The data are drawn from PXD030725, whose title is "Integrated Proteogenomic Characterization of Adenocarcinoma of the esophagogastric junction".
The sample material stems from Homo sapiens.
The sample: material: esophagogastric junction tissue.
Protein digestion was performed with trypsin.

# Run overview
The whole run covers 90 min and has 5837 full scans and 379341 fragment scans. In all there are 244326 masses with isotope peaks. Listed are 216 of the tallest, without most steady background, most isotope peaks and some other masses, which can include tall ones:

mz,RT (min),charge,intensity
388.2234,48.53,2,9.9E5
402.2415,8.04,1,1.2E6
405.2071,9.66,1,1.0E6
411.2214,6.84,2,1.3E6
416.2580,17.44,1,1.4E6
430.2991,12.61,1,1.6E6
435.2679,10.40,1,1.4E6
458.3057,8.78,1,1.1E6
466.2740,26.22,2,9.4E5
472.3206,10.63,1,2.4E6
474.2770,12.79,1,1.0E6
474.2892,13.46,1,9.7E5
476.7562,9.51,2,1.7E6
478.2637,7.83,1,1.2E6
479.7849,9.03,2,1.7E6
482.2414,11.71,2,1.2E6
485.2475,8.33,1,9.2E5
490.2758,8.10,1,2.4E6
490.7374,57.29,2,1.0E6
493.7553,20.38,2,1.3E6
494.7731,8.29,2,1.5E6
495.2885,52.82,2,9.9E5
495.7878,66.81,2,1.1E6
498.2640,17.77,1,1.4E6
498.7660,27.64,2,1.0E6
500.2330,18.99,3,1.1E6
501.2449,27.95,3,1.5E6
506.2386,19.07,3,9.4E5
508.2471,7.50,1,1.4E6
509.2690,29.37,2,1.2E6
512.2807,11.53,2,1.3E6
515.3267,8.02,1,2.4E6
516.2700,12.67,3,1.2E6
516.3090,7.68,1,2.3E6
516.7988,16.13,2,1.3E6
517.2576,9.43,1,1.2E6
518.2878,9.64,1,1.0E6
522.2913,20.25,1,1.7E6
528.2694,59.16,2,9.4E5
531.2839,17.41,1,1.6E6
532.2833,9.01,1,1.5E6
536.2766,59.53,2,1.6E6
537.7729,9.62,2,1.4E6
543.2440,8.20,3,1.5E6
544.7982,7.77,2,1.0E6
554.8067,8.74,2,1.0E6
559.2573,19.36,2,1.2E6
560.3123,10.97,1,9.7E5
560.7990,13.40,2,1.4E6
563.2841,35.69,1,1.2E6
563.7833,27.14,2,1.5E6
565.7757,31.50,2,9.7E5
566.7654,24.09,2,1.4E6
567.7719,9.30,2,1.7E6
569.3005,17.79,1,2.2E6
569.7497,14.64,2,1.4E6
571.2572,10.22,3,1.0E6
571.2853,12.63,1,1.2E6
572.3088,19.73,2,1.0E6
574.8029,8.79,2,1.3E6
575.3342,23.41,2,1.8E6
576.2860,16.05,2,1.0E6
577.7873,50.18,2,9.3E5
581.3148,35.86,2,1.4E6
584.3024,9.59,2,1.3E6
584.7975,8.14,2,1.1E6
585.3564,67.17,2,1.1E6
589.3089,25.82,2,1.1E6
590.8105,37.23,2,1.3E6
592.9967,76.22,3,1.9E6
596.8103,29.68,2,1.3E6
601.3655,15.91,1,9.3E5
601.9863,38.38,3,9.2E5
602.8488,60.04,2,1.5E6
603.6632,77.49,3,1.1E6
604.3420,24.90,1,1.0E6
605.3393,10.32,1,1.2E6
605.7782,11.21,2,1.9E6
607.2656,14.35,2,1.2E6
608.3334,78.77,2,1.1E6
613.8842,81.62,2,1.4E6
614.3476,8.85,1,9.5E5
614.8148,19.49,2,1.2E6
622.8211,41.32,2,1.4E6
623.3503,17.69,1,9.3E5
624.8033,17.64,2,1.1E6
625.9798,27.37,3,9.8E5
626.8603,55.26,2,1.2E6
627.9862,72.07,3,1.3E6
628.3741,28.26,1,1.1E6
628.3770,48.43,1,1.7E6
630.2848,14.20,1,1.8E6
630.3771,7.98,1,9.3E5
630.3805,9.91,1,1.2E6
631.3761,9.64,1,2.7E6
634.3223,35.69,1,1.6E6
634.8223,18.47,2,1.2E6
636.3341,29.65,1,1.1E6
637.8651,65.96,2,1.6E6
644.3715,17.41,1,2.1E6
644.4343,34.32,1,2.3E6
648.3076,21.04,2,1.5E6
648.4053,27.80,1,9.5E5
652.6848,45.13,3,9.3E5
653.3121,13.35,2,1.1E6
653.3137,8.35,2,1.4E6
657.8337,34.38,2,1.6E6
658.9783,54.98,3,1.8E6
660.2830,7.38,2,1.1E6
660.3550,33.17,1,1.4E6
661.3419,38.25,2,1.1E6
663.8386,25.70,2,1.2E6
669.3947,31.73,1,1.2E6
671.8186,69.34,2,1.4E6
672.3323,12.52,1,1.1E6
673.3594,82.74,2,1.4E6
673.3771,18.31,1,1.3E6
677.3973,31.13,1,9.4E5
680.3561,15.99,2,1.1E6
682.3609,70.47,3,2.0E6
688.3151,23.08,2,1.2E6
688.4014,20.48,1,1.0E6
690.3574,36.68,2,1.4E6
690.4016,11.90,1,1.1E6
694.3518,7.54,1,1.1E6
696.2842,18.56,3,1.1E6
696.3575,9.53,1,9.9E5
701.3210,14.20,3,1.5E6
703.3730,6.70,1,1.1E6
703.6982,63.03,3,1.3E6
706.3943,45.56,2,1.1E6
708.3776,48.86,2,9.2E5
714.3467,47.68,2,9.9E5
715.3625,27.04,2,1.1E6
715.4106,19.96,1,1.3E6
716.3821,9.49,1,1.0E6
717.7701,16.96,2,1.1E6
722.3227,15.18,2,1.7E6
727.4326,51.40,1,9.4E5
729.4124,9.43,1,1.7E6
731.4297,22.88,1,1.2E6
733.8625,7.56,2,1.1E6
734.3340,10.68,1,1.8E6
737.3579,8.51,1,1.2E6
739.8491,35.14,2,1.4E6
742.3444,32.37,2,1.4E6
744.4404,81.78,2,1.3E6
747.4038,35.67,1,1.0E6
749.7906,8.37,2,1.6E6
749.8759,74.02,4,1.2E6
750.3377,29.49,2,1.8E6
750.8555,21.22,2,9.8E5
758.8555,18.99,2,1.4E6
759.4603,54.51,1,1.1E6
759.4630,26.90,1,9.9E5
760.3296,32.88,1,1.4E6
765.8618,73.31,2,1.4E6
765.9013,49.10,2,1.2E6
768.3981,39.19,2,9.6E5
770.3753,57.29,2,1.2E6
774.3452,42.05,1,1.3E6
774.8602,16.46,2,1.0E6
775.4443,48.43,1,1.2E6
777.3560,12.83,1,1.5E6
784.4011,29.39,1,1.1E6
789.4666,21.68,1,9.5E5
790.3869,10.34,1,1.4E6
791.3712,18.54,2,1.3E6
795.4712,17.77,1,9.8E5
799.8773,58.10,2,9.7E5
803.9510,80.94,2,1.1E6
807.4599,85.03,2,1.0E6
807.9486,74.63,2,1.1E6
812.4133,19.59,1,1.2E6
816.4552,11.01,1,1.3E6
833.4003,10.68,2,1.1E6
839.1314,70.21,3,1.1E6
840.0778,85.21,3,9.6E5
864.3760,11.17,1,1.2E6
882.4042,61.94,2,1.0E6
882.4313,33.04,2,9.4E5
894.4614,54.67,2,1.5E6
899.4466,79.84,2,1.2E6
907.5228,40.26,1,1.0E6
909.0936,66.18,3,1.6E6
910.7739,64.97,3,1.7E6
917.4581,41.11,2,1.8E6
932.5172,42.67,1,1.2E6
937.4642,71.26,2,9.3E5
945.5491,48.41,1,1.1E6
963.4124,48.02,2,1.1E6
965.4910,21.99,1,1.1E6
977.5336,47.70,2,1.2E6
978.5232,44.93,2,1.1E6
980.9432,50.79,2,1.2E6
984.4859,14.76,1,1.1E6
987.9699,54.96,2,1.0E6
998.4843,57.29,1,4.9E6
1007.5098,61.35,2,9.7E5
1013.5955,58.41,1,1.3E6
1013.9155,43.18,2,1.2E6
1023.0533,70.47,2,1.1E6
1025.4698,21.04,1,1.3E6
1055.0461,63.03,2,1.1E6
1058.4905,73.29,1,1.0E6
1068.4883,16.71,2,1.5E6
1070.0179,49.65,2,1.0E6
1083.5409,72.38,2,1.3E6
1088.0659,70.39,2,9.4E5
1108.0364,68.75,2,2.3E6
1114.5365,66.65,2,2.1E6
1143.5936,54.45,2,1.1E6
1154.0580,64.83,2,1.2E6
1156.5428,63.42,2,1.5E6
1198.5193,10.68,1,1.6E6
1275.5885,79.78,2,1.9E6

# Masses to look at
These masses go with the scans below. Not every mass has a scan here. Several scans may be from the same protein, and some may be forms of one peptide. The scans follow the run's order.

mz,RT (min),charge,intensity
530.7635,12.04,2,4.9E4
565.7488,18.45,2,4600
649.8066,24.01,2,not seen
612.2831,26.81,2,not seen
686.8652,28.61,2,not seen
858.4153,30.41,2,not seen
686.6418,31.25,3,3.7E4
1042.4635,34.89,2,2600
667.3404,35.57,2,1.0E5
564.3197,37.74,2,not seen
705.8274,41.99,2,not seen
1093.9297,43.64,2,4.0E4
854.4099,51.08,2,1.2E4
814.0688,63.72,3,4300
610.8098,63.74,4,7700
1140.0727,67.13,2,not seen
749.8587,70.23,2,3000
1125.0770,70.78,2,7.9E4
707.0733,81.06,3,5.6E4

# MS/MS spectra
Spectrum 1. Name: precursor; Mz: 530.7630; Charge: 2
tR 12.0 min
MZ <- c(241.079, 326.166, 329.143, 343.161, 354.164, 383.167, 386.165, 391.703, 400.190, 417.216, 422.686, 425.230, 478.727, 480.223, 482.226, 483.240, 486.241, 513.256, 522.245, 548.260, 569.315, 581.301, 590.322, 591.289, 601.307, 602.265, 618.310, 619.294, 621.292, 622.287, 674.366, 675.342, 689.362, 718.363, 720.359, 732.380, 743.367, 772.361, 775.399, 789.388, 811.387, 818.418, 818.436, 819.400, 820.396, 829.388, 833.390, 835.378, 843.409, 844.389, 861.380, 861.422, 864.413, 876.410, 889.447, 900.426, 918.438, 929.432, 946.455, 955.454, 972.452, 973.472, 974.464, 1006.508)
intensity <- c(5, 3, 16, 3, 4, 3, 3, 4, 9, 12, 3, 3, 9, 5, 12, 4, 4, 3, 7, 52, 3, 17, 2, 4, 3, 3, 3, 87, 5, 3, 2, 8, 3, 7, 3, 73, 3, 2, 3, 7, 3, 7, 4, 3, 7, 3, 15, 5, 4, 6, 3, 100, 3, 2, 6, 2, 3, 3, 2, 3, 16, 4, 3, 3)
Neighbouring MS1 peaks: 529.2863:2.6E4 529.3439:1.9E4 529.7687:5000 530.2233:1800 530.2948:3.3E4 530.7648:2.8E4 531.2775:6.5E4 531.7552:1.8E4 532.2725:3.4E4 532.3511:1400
Candidates:
1. AQEIAMQNR | 99%
From: Methylcrotonoyl-CoA carboxylase beta chain, mitochondrial (MCCC2, Q9HCC0)
Peak identities: 329.143: b3, 400.190: y3-17, 417.216: y3, 486.241: y8-18^2, 513.256: b5, 522.245: parent-17^2, 548.260: y4, 602.265: y5-17, 619.294: y5, 732.380: y6, 772.361: b7, 843.409: y7-18, 844.389: y7-17, 861.422: y7, 972.452: y8-17

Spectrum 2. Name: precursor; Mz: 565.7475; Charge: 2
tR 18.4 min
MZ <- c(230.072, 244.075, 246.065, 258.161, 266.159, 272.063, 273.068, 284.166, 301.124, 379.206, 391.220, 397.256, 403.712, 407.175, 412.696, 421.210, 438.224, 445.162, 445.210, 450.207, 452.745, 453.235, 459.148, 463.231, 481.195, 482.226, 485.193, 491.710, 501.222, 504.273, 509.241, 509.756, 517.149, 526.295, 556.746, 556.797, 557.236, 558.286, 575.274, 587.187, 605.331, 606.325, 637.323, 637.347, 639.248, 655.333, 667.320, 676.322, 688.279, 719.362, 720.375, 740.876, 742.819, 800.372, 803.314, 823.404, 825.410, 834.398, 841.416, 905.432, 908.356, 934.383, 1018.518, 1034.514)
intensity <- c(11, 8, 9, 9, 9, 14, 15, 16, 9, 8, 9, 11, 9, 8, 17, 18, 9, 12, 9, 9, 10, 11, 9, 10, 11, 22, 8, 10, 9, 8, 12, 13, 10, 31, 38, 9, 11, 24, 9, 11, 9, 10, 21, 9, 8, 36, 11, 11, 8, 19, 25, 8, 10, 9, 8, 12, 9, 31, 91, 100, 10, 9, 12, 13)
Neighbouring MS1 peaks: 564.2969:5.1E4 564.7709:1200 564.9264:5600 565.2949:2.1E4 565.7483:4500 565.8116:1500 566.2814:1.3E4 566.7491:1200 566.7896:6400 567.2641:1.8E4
Candidates:
1. EC[+57.0215]WEELHK | 99%
From: Calcium homeostasis modulator protein 5 (CALHM5, Q8N5C1)
Peak identities: 266.159: y2-18, 272.063: b2-18, 284.166: y2, 397.256: y3, 412.696: y6-17^2, 421.210: y6^2, 501.222: y7^2, 526.295: y4, 556.746: parent-18^2, 557.236: parent-17^2, 587.187: b4-18, 637.323: y5-18, 655.333: y5, 823.404: y6-18, 841.416: y6

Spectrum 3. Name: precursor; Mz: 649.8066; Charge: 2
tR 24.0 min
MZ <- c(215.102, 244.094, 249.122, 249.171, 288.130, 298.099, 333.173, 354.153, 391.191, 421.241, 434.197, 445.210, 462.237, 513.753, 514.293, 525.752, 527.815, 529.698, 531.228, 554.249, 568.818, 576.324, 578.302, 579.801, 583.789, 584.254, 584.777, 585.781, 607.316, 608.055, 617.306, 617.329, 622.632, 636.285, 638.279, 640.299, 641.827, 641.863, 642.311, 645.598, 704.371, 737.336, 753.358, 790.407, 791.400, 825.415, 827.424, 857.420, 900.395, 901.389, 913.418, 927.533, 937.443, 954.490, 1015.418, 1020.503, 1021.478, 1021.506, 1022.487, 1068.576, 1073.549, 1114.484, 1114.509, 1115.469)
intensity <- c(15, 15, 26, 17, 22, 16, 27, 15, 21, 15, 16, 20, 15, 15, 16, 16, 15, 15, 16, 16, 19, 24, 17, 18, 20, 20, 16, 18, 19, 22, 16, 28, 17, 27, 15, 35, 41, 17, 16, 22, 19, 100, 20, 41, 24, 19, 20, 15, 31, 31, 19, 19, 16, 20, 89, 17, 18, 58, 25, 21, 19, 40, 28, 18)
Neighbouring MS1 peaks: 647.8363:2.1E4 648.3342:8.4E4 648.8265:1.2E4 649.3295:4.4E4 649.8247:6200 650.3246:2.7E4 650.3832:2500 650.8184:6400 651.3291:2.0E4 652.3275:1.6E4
Candidates:
1. ALVDYTSDSAEK | 90%
From: Methionine synthase reductase (MTRR, Q9UBK8)
Peak identities: 636.285: y6, 737.336: y7, 900.395: y8, 1015.418: y9, 1114.484: y10

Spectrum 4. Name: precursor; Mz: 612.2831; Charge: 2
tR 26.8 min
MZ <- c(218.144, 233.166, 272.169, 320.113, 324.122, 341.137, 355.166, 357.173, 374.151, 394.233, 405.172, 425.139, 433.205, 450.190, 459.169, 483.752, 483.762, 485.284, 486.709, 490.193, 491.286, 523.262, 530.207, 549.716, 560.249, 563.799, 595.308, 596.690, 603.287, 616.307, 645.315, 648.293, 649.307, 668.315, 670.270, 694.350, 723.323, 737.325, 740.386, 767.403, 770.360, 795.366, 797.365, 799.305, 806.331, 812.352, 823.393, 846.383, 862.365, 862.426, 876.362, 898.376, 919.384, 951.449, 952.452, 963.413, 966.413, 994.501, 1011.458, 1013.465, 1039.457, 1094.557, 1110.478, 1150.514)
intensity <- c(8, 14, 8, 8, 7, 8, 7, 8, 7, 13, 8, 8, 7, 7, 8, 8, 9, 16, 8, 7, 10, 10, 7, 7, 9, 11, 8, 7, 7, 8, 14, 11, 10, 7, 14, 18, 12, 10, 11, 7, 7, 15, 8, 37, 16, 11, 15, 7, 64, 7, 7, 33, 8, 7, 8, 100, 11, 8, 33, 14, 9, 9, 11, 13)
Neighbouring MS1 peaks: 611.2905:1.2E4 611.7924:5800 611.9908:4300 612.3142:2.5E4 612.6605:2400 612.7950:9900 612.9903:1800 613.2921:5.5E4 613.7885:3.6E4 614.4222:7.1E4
Candidates:
1. LFTGC[+57.0215]C[+57.0215]VNPR | 99%
From: Calcium homeostasis modulator protein 5 (CALHM5, Q8N5C1)
Peak identities: 233.166: a2, 272.169: y2, 374.151: internal C[+57.0215]VN, 485.284: y4, 603.287: parent-18^2, 645.315: y5, 862.365: y7, 963.413: y8, 1110.478: y9

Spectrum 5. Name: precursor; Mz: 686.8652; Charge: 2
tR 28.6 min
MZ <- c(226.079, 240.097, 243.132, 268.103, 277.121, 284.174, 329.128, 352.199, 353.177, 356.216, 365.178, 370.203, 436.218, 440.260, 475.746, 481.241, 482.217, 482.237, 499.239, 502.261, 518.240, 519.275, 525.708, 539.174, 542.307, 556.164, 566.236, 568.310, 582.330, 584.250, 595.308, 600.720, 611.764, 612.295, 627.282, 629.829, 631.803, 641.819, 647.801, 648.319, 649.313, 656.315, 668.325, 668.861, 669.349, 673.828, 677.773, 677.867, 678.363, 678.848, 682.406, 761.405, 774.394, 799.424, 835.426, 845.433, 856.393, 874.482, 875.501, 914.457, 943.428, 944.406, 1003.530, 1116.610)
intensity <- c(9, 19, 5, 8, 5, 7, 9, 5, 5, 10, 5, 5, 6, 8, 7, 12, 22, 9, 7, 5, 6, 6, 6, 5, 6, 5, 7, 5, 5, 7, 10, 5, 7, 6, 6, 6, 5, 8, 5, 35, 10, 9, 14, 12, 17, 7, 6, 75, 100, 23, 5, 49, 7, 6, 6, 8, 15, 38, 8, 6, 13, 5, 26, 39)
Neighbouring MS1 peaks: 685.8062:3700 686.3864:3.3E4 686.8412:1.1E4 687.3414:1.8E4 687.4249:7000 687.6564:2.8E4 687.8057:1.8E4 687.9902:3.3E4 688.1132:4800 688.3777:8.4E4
Candidates:
1. QQLELLEEDKK | 99%
From: Shootin-1 (SHTN1, A0MZ66)
Peak identities: 240.097: b2-17, 243.132: internal LE, 352.199: b3-18, 353.177: b3-17, 356.216: internal LEL, 370.203: b3, 481.241: b4-18, 482.217: b4-17, 502.261: y8^2, 519.275: y4, 595.308: b5-17, 648.319: y5, 677.867: parent-18^2, 678.363: parent-17^2, 761.405: y6, 874.482: y7, 1003.530: y8, 1116.610: y9

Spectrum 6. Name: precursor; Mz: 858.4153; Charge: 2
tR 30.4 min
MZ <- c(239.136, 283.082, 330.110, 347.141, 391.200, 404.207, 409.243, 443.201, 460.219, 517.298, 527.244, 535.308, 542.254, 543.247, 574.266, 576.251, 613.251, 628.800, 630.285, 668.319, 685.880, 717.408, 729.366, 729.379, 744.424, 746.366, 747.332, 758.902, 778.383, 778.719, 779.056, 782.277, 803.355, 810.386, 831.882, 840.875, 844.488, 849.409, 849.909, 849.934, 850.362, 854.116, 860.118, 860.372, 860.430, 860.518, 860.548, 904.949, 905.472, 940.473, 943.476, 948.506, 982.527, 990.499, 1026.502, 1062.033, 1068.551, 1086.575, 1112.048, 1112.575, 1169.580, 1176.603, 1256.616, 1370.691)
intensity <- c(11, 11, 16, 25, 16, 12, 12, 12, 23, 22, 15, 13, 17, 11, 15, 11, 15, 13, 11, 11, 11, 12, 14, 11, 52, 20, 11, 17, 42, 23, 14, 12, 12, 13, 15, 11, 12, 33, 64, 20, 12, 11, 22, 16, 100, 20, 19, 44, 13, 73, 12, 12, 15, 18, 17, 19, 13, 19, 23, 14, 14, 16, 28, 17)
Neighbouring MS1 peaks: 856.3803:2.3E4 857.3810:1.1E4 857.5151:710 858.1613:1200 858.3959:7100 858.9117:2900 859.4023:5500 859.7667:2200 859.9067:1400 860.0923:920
Candidates:
1. QSMISTQNQYSTLSK | 85%
From: Serine/threonine-protein kinase N2 (PKN2, Q16513)
Peak identities: 330.110: b3-17, 347.141: b3, 443.201: b4-17, 460.219: b4, 517.298: y5-18, 535.308: y5, 628.800: y11^2, 630.285: b6-18, 849.409: parent-18^2, 849.909: parent-17^2, 940.473: y8, 1068.551: y9, 1169.580: y10, 1256.616: y11

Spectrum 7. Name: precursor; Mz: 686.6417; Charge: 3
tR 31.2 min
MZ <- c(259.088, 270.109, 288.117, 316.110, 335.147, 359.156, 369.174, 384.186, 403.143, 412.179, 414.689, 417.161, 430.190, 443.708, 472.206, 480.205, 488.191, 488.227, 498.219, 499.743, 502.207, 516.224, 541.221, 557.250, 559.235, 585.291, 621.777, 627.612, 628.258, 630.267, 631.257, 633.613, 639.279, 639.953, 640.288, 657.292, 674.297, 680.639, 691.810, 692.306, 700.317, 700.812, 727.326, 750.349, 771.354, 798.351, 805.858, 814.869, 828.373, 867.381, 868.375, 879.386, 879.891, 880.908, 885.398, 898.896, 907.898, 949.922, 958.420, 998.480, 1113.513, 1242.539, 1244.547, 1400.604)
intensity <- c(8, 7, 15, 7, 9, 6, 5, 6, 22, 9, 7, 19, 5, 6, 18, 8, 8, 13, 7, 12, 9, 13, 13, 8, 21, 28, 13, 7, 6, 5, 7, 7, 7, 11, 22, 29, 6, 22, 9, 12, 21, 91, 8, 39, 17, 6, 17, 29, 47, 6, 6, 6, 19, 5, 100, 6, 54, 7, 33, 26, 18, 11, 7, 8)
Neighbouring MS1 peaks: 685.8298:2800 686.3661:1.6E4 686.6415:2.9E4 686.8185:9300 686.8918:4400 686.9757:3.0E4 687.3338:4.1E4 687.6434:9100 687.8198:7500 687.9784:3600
Candidates:
1. AATGEEVSAEDLGGADLHC[+57.0215]R | 99%
From: Methylcrotonoyl-CoA carboxylase beta chain, mitochondrial (MCCC2, Q9HCC0)
Peak identities: 270.109: internal TGE-18, 288.117: internal TGE, 316.110: internal GEE, 335.147: y2, 359.156: internal ATGE, 403.143: internal SAED, 412.179: b5-18, 414.689: y7^2, 417.161: internal TGEE, 430.190: b5, 472.206: y3, 499.743: y9^2, 541.221: b6-18, 557.250: y10^2, 559.235: b6, 585.291: y4, 621.777: y11^2, 639.279: y18^3, 640.288: b7-18, 657.292: y12^2, 680.639: parent-18^3, 691.810: y13-18^2, 692.306: y13-17^2, 700.317: y5, 700.812: y13^2, 727.326: b8-18, 750.349: y14^2, 771.354: y6, 798.351: b9-18, 805.858: y15-18^2, 814.869: y15^2, 828.373: y7, 867.381: y8-18, 868.375: y8-17, 879.386: y16^2, 885.398: y8, 898.896: y17-18^2, 907.898: y17^2, 958.420: y18^2, 998.480: y9, 1113.513: y10, 1242.539: y11, 1400.604: y13

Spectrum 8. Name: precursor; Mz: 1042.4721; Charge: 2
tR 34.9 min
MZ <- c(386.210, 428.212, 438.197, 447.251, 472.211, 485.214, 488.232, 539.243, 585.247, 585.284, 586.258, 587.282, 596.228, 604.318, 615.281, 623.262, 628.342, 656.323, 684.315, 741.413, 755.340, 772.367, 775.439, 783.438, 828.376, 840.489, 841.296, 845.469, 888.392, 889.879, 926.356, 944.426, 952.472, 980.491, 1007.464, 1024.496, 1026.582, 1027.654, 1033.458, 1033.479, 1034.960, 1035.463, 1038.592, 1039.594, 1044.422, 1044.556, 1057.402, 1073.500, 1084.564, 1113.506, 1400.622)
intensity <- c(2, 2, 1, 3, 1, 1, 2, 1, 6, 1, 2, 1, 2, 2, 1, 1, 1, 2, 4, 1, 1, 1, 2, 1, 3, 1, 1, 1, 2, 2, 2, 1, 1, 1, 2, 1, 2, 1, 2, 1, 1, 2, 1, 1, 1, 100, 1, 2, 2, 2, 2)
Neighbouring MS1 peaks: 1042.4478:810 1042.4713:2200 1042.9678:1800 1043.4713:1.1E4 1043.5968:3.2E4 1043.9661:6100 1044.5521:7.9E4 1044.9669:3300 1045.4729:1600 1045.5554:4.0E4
Candidates:
1. [+26.0157]-AATGEEVSAEDLGGADLHC[+57.0215]R | 35%
From: Methylcrotonoyl-CoA carboxylase beta chain, mitochondrial (MCCC2, Q9HCC0), if the peptide is right
Peak identities: 438.197: b5-18, 472.211: y3, 585.247: b6, 585.284: y4, 656.323: a7, 684.315: b7, 828.376: y7, 980.491: y9-18, 1033.458: parent-18^2, 1113.506: y10, 1400.622: y13

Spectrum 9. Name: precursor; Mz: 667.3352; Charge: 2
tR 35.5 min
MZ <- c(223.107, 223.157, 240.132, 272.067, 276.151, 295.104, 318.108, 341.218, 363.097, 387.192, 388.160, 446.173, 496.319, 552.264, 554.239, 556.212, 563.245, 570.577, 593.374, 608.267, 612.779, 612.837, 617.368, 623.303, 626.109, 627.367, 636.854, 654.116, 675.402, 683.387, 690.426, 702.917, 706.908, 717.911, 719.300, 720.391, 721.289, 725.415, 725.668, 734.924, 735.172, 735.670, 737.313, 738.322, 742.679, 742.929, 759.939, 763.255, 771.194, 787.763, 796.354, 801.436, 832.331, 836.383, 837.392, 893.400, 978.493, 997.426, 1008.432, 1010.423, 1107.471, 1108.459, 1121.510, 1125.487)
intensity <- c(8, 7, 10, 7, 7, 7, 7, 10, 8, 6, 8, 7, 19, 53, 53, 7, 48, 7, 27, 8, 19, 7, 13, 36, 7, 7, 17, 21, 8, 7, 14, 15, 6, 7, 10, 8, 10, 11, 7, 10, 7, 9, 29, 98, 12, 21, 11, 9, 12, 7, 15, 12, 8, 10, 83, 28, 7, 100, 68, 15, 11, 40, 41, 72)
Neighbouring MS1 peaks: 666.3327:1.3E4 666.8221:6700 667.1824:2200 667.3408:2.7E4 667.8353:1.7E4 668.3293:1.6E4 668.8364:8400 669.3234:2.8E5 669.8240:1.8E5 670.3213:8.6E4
Candidates:
1. VLIDGVEC[+57.0215]SDVK | 99%
From: Phosphofurin acidic cluster sorting protein 2 (PACS2, Q86VP3)
Peak identities: 552.264: y10-18^2, 608.267: y5, 719.300: y6-18, 737.313: y6, 836.383: y7, 893.400: y8, 1008.432: y9, 1121.510: y10

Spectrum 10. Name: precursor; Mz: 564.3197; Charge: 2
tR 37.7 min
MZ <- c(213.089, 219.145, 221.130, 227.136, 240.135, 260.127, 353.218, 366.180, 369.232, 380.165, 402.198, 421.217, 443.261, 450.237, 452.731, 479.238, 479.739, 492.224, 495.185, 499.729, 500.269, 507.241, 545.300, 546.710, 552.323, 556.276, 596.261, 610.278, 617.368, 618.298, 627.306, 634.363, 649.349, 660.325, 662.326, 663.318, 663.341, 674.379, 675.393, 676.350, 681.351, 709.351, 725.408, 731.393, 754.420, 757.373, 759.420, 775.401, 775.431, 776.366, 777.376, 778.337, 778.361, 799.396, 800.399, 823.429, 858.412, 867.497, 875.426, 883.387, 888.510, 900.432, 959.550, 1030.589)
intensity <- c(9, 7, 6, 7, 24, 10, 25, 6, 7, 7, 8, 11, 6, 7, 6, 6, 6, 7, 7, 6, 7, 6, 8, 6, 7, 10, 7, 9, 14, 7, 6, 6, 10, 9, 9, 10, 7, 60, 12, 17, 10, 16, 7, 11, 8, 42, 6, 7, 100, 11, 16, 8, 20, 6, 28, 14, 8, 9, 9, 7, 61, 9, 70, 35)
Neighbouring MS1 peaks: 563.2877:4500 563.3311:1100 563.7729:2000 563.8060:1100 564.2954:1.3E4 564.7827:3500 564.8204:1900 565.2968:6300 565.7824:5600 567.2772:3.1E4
Candidates:
1. PAALTGTLEVR | 99%
From: Serine/threonine-protein kinase N2 (PKN2, Q16513)
Peak identities: 240.135: b3, 353.218: b4, 617.368: y5, 674.379: y6, 725.408: b8, 775.431: y7, 888.510: y8, 959.550: y9, 1030.589: y10

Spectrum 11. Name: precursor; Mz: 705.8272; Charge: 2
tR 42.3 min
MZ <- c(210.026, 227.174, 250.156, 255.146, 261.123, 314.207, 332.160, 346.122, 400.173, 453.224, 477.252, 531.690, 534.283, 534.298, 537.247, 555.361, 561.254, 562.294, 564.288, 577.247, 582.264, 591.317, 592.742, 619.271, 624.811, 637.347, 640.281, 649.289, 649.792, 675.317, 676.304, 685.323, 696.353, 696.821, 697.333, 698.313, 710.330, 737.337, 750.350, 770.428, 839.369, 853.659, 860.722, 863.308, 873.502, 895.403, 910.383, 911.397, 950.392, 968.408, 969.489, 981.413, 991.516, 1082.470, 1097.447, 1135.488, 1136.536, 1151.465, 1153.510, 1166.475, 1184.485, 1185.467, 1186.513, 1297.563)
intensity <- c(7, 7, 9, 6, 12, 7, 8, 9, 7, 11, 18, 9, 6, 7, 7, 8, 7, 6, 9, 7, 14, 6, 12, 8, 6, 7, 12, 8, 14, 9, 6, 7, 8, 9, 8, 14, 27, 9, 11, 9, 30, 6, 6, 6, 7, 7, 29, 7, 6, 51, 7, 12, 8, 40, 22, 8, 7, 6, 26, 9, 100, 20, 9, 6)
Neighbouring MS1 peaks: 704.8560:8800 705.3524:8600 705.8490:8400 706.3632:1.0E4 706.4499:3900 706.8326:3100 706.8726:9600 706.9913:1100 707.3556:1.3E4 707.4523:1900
Candidates:
1. ILSEEEQEMFR | 99%
From: Serine/threonine-protein kinase N2 (PKN2, Q16513)
Peak identities: 227.174: b2, 314.207: b3, 346.122: internal SEE, 453.224: y3, 582.264: y4, 592.742: y9^2, 640.281: y10-18^2, 649.289: y10^2, 696.821: parent-18^2, 710.330: y5, 839.369: y6, 950.392: y7-18, 968.408: y7, 1097.447: y8, 1166.475: y9-18, 1184.485: y9, 1297.563: y10

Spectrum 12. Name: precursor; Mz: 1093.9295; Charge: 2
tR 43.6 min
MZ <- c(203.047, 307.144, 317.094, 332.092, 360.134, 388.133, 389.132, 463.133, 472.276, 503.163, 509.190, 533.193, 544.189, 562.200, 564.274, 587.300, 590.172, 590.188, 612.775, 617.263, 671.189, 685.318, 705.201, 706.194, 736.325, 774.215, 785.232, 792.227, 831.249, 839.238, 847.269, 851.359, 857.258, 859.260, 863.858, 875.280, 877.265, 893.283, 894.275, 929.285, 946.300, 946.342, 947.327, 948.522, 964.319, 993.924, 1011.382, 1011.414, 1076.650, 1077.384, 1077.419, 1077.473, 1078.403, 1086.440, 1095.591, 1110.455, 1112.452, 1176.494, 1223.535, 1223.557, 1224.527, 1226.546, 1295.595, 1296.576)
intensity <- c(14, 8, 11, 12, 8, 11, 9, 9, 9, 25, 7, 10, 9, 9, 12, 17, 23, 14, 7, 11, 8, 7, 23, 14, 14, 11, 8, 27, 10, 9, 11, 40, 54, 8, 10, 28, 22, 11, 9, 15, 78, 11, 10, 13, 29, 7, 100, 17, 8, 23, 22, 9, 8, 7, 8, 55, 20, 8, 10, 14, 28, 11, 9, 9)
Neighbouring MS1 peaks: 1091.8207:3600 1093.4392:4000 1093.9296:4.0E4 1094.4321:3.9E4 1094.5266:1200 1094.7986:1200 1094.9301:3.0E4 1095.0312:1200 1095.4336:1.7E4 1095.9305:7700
Candidates: no confident match

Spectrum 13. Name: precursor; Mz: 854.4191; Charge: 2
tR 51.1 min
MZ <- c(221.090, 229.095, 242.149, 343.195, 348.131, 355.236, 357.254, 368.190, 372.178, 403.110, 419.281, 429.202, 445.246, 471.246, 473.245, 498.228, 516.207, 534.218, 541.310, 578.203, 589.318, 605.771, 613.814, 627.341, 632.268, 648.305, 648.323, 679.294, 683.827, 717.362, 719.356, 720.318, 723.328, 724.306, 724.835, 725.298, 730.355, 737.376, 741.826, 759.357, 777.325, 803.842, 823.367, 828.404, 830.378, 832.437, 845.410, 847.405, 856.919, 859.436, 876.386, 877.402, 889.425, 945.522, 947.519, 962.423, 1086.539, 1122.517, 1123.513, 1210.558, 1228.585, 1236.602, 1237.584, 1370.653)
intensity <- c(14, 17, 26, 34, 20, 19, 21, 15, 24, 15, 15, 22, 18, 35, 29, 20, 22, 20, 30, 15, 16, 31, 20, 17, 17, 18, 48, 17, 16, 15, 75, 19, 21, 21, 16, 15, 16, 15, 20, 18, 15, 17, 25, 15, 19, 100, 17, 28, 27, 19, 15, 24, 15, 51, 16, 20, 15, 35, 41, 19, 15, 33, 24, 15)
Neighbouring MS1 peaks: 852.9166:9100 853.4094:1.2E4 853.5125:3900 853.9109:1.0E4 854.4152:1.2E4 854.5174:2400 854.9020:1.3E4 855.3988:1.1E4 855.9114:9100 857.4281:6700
Candidates:
1. VSGVEC[+57.0215]MIIAN[+0.9840]DATVK | 40%
From: Methylcrotonoyl-CoA carboxylase beta chain, mitochondrial (MCCC2, Q9HCC0), if the peptide is right
Peak identities: 343.195: b4, 632.268: b6, 648.323: y6, 719.356: y7, 832.437: y8, 845.410: parent-18^2, 876.386: b8, 945.522: y9, 1236.602: y11

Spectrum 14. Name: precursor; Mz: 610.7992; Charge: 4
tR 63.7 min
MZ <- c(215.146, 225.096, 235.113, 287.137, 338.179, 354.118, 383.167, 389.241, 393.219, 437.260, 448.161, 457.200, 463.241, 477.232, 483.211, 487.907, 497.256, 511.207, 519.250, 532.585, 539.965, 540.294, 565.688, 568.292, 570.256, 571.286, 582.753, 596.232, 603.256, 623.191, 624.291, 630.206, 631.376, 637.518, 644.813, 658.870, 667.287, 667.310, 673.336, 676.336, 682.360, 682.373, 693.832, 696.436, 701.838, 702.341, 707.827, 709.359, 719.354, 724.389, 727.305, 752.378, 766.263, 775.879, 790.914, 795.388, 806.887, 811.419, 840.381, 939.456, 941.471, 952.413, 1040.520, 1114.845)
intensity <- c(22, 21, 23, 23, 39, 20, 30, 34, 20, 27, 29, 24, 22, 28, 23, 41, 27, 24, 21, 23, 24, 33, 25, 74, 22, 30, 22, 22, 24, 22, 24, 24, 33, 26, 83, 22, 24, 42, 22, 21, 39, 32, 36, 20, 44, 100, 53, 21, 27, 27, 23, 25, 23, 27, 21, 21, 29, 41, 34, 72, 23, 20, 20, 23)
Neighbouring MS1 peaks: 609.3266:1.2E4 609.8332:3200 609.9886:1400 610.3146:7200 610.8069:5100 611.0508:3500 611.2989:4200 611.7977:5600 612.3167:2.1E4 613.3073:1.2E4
Candidates:
1. ISHMVIEEVNFMQNHLEIEK | 90%
From: Shootin-1 (SHTN1, A0MZ66)
Peak identities: 235.113: b4^2, 338.179: b3, 389.241: y3, 497.256: y8-17^2, 511.207: internal MQNH, 540.294: a5, 568.292: b5, 571.286: y9^2, 631.376: y5, 644.813: y10^2, 701.838: y11^2, 806.887: y13-18^2, 939.456: b8

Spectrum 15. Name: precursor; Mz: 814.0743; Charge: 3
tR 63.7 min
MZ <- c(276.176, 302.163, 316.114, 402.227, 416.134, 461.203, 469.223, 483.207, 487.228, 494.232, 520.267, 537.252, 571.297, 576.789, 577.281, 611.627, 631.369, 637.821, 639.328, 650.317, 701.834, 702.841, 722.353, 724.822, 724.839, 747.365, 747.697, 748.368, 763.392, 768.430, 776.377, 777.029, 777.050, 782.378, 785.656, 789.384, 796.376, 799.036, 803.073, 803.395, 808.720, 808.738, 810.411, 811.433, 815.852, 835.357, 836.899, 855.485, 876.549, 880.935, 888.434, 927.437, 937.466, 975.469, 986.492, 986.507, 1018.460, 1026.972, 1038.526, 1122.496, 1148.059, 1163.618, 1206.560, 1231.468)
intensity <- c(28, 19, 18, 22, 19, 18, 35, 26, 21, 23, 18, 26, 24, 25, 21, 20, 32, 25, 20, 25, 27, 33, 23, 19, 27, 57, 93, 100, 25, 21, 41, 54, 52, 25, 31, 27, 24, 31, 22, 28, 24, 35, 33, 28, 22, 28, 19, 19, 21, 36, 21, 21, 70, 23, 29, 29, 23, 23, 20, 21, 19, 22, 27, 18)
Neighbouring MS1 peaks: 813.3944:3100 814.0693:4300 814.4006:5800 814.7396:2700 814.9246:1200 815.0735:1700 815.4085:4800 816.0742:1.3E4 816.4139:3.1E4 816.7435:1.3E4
Same neutral mass as scan 14, at another charge and at about the same time. Shared peaks include that scan's y5, y9^2 and y11^2.
Candidates:
1. ISHMVIEEVNFMQNHLEIEK | 90%
From: Shootin-1 (SHTN1, A0MZ66)
Peak identities: 469.223: b4, 571.297: y9^2, 576.789: b10^2, 631.369: y5, 650.317: b11^2, 701.834: y11^2, 747.365: y18^3, 747.697: y18^3 M+1, 768.430: y6, 776.377: y19^3, 810.411: b7, 836.899: b14^2, 986.492: y16^2, 1038.526: b9

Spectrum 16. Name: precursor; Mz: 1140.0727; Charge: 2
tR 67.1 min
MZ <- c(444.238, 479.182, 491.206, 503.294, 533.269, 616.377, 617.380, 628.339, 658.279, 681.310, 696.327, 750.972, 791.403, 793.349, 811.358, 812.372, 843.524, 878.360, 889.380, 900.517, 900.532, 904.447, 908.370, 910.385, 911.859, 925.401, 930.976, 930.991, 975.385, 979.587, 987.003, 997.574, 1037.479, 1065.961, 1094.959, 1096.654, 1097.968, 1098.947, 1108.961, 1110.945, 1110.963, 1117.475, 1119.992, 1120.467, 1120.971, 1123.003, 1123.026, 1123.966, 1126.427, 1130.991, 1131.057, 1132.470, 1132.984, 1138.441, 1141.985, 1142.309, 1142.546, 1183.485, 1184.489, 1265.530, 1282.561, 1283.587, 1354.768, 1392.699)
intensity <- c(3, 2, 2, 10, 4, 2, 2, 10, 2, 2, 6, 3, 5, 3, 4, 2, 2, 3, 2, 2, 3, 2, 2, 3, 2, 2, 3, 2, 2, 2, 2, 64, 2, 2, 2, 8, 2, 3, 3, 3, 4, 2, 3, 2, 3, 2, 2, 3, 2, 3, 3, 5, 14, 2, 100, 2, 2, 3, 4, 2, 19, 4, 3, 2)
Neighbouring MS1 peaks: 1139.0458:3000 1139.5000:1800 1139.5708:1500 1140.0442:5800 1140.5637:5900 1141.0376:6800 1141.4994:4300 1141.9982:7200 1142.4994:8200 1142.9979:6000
Candidates:
1. AGYQLYDNEEVPGGGIITGIGR | 90%
From: Methylcrotonoyl-CoA carboxylase beta chain, mitochondrial (MCCC2, Q9HCC0)
Peak identities: 503.294: y5, 533.269: b5, 616.377: y6, 696.327: b6, 793.349: b7-18, 811.358: b7, 900.532: y10, 908.370: b8-17, 925.401: b8, 997.574: y11, 1096.654: y12, 1131.057: parent-18^2, 1183.485: b10, 1184.489: b10 M+1, 1265.530: b11-17, 1282.561: b11

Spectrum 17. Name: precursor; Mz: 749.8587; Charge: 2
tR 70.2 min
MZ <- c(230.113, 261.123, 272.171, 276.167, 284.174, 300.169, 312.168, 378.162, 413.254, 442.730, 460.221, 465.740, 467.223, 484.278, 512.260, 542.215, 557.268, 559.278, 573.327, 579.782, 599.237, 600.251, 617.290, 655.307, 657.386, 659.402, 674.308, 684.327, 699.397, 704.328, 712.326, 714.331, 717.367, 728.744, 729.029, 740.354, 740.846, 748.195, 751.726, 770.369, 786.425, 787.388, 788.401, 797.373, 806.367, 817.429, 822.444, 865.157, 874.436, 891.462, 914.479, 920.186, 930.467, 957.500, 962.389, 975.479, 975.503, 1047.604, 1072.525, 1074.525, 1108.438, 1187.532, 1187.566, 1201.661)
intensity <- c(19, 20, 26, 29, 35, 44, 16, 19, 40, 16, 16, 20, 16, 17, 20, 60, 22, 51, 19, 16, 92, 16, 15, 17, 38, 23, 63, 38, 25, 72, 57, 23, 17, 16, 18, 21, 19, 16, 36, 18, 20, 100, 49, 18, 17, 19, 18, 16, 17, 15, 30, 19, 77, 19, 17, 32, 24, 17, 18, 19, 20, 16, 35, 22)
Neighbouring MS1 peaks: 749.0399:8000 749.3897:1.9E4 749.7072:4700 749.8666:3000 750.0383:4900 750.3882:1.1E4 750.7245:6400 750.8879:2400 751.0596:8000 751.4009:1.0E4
Candidates:
1. [+26.0157]-VWDDGIIDPADTR | 90%
From: Methylcrotonoyl-CoA carboxylase beta chain, mitochondrial (MCCC2, Q9HCC0)
Peak identities: 276.167: y2, 284.174: a2, 312.168: b2, 542.215: b4, 559.278: y5, 599.237: b5, 674.308: y6, 684.327: a6, 712.326: b6, 740.846: parent-18^2, 770.369: y7-17, 787.388: y7, 957.500: y9, 1072.525: y10, 1187.566: y11

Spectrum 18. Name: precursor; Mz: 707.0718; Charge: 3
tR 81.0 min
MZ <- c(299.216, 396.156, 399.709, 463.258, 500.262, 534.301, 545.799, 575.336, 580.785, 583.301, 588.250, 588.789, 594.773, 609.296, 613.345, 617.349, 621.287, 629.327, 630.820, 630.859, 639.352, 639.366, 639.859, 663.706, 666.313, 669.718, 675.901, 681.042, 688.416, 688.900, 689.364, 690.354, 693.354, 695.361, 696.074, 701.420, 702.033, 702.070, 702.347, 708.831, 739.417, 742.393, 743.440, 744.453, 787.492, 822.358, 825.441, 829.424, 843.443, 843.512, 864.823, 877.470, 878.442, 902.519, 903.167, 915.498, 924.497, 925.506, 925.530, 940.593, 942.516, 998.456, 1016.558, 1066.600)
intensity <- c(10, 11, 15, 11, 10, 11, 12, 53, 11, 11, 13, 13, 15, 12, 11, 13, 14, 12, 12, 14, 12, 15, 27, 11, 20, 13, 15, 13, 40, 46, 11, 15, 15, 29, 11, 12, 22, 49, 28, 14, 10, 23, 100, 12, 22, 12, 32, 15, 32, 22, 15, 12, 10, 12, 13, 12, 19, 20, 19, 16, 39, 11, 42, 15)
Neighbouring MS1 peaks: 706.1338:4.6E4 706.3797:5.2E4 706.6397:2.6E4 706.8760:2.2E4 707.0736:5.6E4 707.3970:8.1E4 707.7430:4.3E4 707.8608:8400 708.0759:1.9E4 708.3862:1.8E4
Candidates: unassigned

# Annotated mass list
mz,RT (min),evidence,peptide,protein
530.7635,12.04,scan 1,AQEIAMQNR,MCCC2
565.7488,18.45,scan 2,EC[+57.0215]WEELHK,CALHM5
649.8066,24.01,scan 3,ALVDYTSDSAEK,MTRR
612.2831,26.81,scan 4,LFTGC[+57.0215]C[+57.0215]VNPR,CALHM5
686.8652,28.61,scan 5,QQLELLEEDKK,SHTN1
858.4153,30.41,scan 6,QSMISTQNQYSTLSK,PKN2
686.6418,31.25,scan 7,AATGEEVSAEDLGGADLHC[+57.0215]R,MCCC2
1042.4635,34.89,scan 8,[+26.0157]-AATGEEVSAEDLGGADLHC[+57.0215]R (only a guess),"MCCC2, if the peptide is right"
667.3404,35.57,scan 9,VLIDGVEC[+57.0215]SDVK,PACS2
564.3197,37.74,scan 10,PAALTGTLEVR,PKN2
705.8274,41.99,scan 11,ILSEEEQEMFR,PKN2
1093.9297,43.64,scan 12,not assigned,-
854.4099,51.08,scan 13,VSGVEC[+57.0215]MIIAN[+0.9840]DATVK (only a guess),"MCCC2, if the peptide is right"
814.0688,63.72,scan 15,ISHMVIEEVNFMQNHLEIEK,SHTN1
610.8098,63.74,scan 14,ISHMVIEEVNFMQNHLEIEK,SHTN1
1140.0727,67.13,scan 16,AGYQLYDNEEVPGGGIITGIGR,MCCC2
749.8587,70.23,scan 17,[+26.0157]-VWDDGIIDPADTR,MCCC2
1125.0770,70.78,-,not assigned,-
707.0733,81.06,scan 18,not assigned,-

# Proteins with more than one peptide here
- Scans 1, 7, 16 and 17: 4 peptides of Methylcrotonoyl-CoA carboxylase beta chain, mitochondrial (MCCC2, Q9HCC0). These scans cover residues 104-125, 156-164, 249-268 and 526-538 of its 563 residues. Scans 8 and 13 may belong here too.
- Scans 2 and 4: 2 peptides of Calcium homeostasis modulator protein 5 (CALHM5, Q8N5C1). These scans cover residues 76-85 and 148-155 of its 309 residues.
- Scans 5, 14 and 15: 2 peptides of Shootin-1 (SHTN1, A0MZ66). These scans cover residues 58-77 and 308-318 of its 631 residues.
- Scans 6, 10 and 11: 3 peptides of Serine/threonine-protein kinase N2 (PKN2, Q16513). These scans cover residues 309-334 and 965-975 of its 984 residues.